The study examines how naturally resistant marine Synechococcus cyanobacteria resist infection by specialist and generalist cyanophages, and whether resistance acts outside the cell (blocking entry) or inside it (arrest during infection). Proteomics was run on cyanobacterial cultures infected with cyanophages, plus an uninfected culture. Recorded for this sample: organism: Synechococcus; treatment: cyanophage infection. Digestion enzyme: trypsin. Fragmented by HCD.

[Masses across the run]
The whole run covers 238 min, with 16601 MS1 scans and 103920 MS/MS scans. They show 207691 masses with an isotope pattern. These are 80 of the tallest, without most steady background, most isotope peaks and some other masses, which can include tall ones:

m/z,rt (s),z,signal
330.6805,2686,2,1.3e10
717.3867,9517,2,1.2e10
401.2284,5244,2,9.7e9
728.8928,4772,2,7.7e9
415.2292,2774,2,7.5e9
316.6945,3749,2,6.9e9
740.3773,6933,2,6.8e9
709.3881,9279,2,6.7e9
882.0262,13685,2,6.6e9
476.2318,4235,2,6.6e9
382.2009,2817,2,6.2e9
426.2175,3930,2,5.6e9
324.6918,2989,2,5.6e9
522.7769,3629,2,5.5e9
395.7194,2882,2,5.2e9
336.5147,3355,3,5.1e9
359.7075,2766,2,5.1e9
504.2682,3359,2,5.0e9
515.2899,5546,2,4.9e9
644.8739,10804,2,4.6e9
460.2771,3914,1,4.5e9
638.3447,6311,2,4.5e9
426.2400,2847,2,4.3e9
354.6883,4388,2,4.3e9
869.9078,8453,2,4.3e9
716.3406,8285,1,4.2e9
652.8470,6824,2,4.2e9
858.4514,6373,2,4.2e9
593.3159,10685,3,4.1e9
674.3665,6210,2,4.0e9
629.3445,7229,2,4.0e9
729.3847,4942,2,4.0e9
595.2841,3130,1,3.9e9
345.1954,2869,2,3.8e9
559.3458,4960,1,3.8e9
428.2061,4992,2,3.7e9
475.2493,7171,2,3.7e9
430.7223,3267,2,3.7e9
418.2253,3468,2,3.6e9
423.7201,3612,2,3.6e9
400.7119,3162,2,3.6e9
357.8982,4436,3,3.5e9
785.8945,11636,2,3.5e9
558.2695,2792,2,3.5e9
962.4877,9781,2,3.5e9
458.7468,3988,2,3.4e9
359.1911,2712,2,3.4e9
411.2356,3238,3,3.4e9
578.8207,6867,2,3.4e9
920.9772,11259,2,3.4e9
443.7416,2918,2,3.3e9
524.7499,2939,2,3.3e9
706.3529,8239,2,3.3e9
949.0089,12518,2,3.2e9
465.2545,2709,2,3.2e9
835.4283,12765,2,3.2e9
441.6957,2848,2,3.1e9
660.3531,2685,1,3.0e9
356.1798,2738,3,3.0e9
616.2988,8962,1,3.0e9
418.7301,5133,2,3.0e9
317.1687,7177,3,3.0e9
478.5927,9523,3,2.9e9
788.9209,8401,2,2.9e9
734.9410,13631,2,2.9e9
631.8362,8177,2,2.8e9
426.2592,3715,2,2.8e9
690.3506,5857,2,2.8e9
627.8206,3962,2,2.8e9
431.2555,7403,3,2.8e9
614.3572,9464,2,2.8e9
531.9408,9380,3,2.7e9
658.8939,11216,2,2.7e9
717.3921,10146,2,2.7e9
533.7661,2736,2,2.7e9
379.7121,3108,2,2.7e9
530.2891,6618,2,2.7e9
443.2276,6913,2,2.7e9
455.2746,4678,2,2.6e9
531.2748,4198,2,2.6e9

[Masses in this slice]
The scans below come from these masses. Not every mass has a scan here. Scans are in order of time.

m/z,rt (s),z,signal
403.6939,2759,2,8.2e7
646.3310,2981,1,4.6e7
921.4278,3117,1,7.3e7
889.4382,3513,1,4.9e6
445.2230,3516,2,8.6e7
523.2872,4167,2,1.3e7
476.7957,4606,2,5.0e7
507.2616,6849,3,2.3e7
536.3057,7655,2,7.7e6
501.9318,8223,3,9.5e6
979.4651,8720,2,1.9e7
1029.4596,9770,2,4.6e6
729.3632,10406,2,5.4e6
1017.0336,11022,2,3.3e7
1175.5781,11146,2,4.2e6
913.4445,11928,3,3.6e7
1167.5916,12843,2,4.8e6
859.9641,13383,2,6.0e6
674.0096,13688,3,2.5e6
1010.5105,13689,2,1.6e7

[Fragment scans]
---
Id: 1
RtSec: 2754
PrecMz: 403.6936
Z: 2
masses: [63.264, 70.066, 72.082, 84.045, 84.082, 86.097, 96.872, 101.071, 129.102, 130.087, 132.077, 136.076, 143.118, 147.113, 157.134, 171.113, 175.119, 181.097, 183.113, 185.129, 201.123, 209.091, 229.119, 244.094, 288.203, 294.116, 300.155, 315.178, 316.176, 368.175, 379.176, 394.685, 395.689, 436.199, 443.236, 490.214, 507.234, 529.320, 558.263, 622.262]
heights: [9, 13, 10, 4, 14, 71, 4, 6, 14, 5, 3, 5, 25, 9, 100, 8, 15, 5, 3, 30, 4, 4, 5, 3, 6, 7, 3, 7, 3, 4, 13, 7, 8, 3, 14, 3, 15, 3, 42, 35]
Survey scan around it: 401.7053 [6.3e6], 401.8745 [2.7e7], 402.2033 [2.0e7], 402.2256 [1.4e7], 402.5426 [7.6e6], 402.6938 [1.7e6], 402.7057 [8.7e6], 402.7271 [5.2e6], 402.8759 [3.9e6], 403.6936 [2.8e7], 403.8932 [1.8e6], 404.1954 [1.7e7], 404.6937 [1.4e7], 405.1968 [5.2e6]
Annotation:
ion	m/z
a2	157.134
Imm-L/I	86.097
y5-CH4SO	558.263
y5	622.262
b2	185.129
y4	507.234
y1	175.119
y4-CH4SO	443.236
y3	379.176
y3-CH4SO	315.178
prec-H2O(2+)	394.685
Imm-Q	101.071
internal-LD	229.119
internal-LD-CO	201.123
Imm-Q-NH3	84.045
y6(2+)	368.175
b3	300.155
internal-DQ	244.094
Assignment: ALDQGM[Oxidation]R - moderate, 80%; or AIDQGM[Oxidation]R - very weak, 15%
Mass alone cannot separate the I and L versions.

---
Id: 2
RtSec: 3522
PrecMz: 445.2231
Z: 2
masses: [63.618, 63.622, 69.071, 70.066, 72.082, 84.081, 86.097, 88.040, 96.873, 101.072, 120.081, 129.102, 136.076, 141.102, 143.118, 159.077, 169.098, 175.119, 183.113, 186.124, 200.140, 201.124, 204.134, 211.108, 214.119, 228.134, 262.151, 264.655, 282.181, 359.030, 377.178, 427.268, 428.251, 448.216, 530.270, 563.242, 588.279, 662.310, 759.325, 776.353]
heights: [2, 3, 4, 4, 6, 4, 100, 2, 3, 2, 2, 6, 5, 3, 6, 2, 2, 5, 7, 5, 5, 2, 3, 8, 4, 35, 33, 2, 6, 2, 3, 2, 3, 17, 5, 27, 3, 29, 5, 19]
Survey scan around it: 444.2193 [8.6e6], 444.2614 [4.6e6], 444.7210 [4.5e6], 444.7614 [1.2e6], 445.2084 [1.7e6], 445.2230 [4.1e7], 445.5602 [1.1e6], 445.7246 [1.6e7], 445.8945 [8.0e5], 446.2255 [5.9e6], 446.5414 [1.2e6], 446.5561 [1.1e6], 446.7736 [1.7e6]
Annotation:
ion	m/z
Imm-L/I	86.097
b2	228.134
y2	262.151
y6	662.310
y5	563.242
y7	776.353
y4	448.216
b2-NH3	211.108
Imm-V	72.082
internal-NV-CO	186.124
y7-NH3	759.325
y1	175.119
a2	200.140
internal-NV	214.119
y3	377.178
Imm-D	88.040
Assignment: INVDADSR - very strong, 99%

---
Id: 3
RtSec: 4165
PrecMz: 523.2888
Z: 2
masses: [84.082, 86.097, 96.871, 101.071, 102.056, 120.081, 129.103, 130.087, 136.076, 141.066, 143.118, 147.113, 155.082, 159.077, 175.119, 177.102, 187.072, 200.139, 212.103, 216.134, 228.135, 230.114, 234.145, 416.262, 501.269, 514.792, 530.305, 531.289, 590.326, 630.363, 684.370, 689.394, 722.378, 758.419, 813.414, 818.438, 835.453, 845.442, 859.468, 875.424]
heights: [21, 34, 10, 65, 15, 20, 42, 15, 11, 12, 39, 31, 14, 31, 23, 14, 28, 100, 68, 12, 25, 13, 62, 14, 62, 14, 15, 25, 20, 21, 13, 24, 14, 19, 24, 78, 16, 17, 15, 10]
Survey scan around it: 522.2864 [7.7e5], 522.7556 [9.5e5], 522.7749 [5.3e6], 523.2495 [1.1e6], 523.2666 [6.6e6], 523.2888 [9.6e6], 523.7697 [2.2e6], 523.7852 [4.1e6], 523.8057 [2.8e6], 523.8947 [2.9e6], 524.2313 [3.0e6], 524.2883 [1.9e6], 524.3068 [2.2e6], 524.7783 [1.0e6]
Annotation:
ion	m/z
a2	200.139
y7	818.438
a1	101.071
b2	228.135
y6	689.394
y1	175.119
y5	590.326
Imm-E	102.056
Assignment: [Carbamidomethyl]-AVEVTNVTR - weak, 55%

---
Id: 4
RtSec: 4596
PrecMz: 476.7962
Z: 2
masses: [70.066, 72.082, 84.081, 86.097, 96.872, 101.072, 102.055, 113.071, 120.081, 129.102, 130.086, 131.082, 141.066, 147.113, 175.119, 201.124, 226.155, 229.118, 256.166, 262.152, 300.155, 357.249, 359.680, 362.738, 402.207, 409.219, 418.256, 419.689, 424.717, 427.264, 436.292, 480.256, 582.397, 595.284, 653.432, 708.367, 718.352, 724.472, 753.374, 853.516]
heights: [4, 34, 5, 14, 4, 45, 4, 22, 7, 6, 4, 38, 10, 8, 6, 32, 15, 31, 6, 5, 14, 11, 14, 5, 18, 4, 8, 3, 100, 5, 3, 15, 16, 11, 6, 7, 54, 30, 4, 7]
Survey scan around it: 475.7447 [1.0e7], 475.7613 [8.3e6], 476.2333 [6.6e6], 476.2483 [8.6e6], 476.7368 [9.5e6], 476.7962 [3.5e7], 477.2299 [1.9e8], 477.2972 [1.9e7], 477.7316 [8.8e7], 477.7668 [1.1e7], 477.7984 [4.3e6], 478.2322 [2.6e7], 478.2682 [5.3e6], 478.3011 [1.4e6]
Annotation:
ion	m/z
Imm-V	72.082
a2	201.124
b2	229.118
y7	724.472
y5	582.397
Imm-L/I	86.097
b3	300.155
y3	357.249
y1	147.113
y8-H2O(2+)	418.256
y8	853.516
y6	653.432
y1-H2O	129.102
y8(2+)	427.264
Imm-K-NH3	84.081
y7(2+)	362.738
Imm-P	70.066
y1-NH3	130.086
Imm-E	102.055
internal-PKPI	436.292
Assignment: VEAAPKPIK - very strong, 99%

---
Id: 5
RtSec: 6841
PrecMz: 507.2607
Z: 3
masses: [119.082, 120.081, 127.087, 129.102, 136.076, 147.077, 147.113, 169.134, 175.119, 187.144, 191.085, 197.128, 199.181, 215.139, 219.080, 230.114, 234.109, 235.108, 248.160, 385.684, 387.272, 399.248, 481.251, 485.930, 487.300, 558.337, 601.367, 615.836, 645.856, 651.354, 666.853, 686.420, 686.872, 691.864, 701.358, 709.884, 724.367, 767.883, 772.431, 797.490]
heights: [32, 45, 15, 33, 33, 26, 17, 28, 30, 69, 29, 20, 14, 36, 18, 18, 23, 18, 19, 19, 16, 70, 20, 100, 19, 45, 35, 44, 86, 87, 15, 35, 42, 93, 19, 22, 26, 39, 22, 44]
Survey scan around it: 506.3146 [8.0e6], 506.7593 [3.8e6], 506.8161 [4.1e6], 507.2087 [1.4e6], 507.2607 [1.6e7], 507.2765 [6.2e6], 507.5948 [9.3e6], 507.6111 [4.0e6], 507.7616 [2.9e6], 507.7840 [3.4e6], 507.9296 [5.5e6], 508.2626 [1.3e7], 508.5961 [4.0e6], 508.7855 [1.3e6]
Annotation:
ion	m/z
prec-CH4SO(3+)	485.930
y11(2+)	651.354
y10(2+)	615.836
y12(2+)	686.872
y6	686.420
y1	175.119
a2	191.085
b2	219.080
y3	387.272
Assignment: M[Oxidation]AAC[Carbamidomethyl]LRDGEIVLR - very strong, 99%

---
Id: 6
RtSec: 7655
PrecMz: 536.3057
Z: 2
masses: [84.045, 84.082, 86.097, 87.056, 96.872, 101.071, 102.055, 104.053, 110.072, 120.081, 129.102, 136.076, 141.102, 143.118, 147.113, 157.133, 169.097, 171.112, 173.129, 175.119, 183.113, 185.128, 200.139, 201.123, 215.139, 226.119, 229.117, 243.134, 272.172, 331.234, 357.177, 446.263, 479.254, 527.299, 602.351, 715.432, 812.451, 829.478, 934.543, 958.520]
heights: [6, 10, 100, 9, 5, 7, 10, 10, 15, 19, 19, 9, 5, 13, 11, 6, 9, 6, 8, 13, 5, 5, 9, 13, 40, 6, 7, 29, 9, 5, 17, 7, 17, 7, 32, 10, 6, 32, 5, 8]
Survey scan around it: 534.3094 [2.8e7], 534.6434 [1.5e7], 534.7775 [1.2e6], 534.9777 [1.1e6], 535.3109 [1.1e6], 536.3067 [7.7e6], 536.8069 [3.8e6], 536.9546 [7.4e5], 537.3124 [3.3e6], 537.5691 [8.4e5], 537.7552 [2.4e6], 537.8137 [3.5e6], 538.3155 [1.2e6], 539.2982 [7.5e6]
Annotation:
ion	m/z
Imm-L/I	86.097
a2	215.139
y6	602.351
y8	829.478
b2	243.134
y1-H2O	129.102
b3	357.177
y2-NH3	201.123
internal-LG-CO	143.118
y1	147.113
Imm-K-NH3	84.082
Imm-E	102.055
y7	715.432
y2-H2O	200.139
Imm-N	87.056
y9	958.520
y4	446.263
internal-DL	229.117
prec-H2O(2+)	527.299
Imm-E-H2O	84.045
y8-NH3	812.451
internal-LG	171.112
internal-LA-CO	157.133
internal-LA	185.128
y3	331.234
Assignment: LENLGVDLAK - very strong, 99%

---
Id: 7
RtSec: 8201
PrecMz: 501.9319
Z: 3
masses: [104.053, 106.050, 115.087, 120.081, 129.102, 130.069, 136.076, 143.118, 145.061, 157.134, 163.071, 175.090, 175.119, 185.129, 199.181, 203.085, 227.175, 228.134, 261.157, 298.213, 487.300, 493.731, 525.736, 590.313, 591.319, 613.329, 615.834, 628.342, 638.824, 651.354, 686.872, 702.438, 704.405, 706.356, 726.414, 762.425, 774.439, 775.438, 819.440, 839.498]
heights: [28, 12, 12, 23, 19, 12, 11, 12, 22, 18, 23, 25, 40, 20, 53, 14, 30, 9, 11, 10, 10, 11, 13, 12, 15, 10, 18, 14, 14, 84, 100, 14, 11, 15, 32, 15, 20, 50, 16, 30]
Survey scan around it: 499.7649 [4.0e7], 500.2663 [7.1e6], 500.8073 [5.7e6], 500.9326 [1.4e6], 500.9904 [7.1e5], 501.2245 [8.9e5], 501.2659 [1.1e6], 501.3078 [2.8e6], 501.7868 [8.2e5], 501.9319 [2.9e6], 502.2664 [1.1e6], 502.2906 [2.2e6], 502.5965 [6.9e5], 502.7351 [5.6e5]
Compared with scan 5, the neutral mass is about 15.99 Da lighter. Shared peaks include scan 5's y1, y10(2+), y11(2+) and y12(2+).
Annotation:
ion	m/z
y12(2+)	686.872
y11(2+)	651.354
y1	175.119
Imm-M	104.053
a2	175.090
y10(2+)	615.834
b2	203.085
Assignment: MAAC[Carbamidomethyl]LRDGEIVLR - strong, 90%

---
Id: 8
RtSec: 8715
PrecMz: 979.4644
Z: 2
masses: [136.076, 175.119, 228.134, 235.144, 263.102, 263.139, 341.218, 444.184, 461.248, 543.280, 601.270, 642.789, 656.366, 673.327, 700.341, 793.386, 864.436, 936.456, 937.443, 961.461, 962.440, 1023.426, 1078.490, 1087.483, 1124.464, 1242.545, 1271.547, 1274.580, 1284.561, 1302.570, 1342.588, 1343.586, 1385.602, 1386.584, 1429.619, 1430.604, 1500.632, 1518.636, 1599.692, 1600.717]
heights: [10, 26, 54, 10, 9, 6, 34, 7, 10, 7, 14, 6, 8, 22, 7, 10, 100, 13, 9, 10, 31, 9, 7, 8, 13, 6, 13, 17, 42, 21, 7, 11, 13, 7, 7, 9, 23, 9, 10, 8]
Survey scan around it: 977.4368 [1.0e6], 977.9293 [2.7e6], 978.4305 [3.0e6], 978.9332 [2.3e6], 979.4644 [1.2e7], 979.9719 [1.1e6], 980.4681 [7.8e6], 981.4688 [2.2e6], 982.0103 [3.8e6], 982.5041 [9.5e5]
Annotation: no ion series assigned
Assignment: unknown

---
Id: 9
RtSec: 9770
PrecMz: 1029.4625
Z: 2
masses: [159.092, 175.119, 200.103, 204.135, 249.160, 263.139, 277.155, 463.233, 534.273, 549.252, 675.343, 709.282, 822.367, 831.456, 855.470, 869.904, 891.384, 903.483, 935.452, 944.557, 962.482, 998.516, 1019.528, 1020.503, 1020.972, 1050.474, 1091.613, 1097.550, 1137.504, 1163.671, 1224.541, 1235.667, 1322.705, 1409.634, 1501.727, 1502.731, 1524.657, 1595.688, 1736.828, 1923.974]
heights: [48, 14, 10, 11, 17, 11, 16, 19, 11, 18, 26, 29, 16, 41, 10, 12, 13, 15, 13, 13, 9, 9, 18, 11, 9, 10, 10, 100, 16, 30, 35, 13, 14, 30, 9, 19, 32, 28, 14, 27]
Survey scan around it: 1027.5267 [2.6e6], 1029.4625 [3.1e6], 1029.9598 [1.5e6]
Annotation:
ion	m/z
Imm-W	159.092
y11	1224.541
y14	1524.657
y13	1409.634
y6	709.282
y15	1595.688
b3	463.233
y5	549.252
a2	249.160
y10	1137.504
y7	822.367
b2	277.155
y8	935.452
y16(2+)	891.384
y2	204.135
b4	534.273
y9	1050.474
Assignment: LYWADGQSSDLLC[Carbamidomethyl]SEEGK - very strong, 99%

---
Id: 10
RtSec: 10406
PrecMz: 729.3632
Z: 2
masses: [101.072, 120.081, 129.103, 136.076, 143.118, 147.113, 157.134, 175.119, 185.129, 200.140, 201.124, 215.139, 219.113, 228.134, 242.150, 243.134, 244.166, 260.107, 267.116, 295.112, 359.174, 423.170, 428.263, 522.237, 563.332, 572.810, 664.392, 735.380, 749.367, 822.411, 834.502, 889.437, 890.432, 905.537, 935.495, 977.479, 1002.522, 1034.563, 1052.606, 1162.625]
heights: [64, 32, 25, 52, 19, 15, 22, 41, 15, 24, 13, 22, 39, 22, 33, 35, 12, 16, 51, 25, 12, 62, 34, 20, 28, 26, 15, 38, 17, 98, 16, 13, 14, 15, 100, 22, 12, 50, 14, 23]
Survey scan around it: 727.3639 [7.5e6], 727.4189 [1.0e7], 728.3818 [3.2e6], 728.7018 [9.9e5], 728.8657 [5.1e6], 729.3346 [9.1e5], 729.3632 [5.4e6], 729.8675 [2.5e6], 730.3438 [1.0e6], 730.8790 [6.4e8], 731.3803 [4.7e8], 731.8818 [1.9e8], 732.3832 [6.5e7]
Annotation:
ion	m/z
y8	935.495
y7	822.411
Imm-Q	101.072
b3	423.170
Imm-Y	136.076
a2	267.116
y9	1034.563
y1	175.119
y6	735.380
internal-LQ	242.150
Imm-F	120.081
y4	563.332
y10-H2O(2+)	572.810
b2	295.112
internal-QV-CO	200.140
y10	1162.625
internal-QV	228.134
b4	522.237
internal-MQ	260.107
internal-LS	201.124
internal-MQV	359.174
Assignment: YMQVLSGDFLQR at M+1 - strong, 90%

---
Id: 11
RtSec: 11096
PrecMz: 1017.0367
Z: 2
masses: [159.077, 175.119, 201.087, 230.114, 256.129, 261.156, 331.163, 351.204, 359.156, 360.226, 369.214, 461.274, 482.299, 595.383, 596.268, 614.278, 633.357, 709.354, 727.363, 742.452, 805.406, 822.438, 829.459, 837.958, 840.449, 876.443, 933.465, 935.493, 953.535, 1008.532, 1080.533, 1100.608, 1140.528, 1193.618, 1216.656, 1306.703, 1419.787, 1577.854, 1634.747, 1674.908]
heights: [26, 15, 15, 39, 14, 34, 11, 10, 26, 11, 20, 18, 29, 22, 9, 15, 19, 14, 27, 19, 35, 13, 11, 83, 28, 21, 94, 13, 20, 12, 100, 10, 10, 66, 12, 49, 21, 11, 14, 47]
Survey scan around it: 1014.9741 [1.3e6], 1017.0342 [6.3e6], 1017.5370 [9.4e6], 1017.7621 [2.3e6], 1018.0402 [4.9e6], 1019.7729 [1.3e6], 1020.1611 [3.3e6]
Annotation:
ion	m/z
y11	1080.533
y10	933.465
y17(2+)	837.958
y12	1193.618
y13	1306.703
y17	1674.908
b3	230.114
y8	805.406
y2	261.156
internal-PGTLL	482.299
b9	840.449
b8	727.363
b2	159.077
b4	359.156
internal-PGTLLL	595.383
y14	1419.787
y9	876.443
b10	953.535
internal-PGTL	369.214
y6	633.357
y4	461.274
b7	614.278
internal-AE	201.087
b8-H2O	709.354
internal-PGT	256.129
b9-H2O	822.438
y3	360.226
y16	1577.854
a4	331.163
b11	1100.608
b7-H2O	596.268
Assignment: TGAEPGTLLLFGAGDTATVNK - very strong, 99%

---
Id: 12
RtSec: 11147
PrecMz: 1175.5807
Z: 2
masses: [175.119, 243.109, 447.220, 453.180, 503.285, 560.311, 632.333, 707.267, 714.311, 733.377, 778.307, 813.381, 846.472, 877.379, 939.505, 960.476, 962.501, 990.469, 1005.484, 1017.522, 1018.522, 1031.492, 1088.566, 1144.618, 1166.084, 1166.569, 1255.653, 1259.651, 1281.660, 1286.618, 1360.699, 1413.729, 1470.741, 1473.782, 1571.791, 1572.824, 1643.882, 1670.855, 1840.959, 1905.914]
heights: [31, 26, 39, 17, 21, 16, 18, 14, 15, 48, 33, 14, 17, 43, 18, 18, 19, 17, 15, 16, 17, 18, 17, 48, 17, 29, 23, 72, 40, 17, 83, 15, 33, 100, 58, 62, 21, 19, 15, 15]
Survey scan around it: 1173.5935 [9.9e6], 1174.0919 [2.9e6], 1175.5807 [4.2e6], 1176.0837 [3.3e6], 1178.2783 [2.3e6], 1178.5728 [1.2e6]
Annotation:
ion	m/z
y14	1473.782
y13	1360.699
y12	1259.651
y15	1572.824
y7	733.377
y11	1144.618
b8	877.379
b7	778.307
prec-H2O(2+)	1166.569
y5	503.285
y16	1643.882
y6	632.333
b9	990.469
y8	846.472
y18	1905.914
b7-CH4SO	714.311
b6	707.267
b8-CH4SO	813.381
Assignment: AMLEDM[Oxidation]AVLTN[Deamidated]GQLITEDAGLK - moderate, 80%; or AM[Oxidation]LEDMAVLTN[Deamidated]GQLITEDAGLK - very weak, 15%
Too few site-determining ions to place the modification firmly.

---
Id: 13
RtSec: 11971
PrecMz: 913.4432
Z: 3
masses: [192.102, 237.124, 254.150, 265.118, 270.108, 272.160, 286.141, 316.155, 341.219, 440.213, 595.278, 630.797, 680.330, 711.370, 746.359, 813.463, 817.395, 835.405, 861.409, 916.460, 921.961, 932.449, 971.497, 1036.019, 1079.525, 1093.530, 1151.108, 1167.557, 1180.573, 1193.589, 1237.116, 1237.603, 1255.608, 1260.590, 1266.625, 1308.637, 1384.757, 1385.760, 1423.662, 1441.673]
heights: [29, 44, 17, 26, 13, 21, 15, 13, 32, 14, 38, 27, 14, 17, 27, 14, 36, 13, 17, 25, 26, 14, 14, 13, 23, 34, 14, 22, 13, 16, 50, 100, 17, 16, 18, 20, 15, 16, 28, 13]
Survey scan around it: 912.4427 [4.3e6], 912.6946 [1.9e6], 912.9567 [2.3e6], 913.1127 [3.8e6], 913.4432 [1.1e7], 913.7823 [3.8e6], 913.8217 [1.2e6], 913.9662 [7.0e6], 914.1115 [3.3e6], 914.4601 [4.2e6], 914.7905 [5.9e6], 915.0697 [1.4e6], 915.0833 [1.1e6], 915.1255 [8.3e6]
Annotation: no ion series assigned
Assignment: no peptide assigned

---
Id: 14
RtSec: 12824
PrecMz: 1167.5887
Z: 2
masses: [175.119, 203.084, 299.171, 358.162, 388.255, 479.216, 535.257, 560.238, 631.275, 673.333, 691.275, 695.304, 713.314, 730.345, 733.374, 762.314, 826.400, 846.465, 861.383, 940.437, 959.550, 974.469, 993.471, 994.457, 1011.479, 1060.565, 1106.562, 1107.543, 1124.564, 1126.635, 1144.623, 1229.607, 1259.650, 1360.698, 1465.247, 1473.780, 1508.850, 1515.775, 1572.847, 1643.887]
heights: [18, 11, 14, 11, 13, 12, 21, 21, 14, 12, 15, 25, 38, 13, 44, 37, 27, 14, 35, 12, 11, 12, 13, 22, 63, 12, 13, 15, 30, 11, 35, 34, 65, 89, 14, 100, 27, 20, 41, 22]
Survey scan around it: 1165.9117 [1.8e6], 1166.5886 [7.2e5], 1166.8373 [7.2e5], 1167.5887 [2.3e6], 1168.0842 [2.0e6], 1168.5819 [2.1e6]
Annotation:
ion	m/z
y14	1473.780
y13	1360.698
y12	1259.650
y7	733.374
y15	1572.847
b7	762.314
y11	1144.623
b8	861.383
y16	1643.887
b5	560.238
b6	691.275
internal-GQL	299.171
y8	846.465
y4	388.255
b9	974.469
b2	203.084
y9	959.550
internal-LED	358.162
Assignment: AMLEDMAVLTN[Deamidated]GQLITEDAGLK - very strong, 99%

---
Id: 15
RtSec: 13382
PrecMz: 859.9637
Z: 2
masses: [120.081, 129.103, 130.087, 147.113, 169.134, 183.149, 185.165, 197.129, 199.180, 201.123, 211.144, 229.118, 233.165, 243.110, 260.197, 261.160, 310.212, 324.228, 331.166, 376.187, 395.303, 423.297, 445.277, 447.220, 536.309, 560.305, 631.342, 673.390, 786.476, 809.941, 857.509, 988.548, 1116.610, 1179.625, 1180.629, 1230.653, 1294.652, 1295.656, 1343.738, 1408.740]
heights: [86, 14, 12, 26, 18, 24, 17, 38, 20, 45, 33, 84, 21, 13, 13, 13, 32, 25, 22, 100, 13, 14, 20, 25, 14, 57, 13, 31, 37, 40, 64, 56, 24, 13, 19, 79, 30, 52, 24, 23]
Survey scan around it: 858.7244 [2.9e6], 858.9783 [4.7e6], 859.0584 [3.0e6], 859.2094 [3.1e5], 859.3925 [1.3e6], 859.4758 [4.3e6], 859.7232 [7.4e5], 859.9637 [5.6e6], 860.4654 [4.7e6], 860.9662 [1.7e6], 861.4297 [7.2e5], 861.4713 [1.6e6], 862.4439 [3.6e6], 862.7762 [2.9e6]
Annotation:
ion	m/z
b3	376.187
Imm-F	120.081
b2	229.118
y11	1230.653
y8	857.509
y5	560.305
y9	988.548
a2	201.123
y7	786.476
y6	673.390
y1	147.113
y12	1343.738
y10	1116.610
internal-LF-CO	233.165
y4	445.277
y1-H2O	129.103
internal-NQ	243.110
internal-LF	261.160
y1-NH3	130.087
Assignment: DLFINQMALIDQAVK - very strong, 99%

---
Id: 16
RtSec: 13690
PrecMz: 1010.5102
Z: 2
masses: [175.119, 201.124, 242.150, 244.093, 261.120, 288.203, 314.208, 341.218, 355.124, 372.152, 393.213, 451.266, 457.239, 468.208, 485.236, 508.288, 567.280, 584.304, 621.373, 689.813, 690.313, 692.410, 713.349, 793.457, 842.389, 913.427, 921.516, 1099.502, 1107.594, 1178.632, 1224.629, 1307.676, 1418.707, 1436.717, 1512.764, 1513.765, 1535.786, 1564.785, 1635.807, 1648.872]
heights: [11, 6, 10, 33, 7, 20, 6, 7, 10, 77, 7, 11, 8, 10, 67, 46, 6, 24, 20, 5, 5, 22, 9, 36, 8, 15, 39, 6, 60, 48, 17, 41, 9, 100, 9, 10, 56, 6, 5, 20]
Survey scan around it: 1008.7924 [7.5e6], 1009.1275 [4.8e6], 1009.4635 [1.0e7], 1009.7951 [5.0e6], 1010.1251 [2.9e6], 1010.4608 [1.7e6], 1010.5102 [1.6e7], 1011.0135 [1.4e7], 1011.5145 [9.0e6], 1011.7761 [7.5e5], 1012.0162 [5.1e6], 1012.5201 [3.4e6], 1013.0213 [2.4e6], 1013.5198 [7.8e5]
Annotation:
ion	m/z
y12	1436.717
b3	372.152
b4	485.236
y9	1107.594
y13	1535.786
y10	1178.632
y4	508.288
y11	1307.676
y8	921.516
y7	793.457
b2	244.093
b5	584.304
y6	692.410
y5	621.373
y14	1648.872
y2	288.203
b8	913.427
y1	175.119
y3	451.266
internal-QL	242.150
b3-NH3	355.124
b4-NH3	468.208
b6	713.349
y12-H2O	1418.707
a4	457.239
b7	842.389
internal-QLV	341.218
b9	1099.502
b5-NH3	567.280
Assignment: DQQLVEEAWQTALGYLR - very strong, 99%

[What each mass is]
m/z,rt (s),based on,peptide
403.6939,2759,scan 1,ALDQGM[Oxidation]R (I or L uncertain)
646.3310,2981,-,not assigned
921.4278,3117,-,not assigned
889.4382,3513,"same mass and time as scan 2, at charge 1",INVDADSR
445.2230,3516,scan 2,INVDADSR
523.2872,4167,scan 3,[Carbamidomethyl]-AVEVTNVTR (uncertain)
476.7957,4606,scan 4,VEAAPKPIK
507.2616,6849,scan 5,M[Oxidation]AAC[Carbamidomethyl]LRDGEIVLR
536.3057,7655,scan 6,LENLGVDLAK
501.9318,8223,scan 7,MAAC[Carbamidomethyl]LRDGEIVLR
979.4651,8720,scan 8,not assigned
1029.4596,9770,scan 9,LYWADGQSSDLLC[Carbamidomethyl]SEEGK
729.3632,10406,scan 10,YMQVLSGDFLQR at M+1
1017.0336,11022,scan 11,TGAEPGTLLLFGAGDTATVNK
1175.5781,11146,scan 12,AMLEDM[Oxidation]AVLTN[Deamidated]GQLITEDAGLK (site uncertain)
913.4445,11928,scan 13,not assigned
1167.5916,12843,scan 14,AMLEDMAVLTN[Deamidated]GQLITEDAGLK
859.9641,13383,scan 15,DLFINQMALIDQAVK
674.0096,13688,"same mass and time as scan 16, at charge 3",DQQLVEEAWQTALGYLR
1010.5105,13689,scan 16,DQQLVEEAWQTALGYLR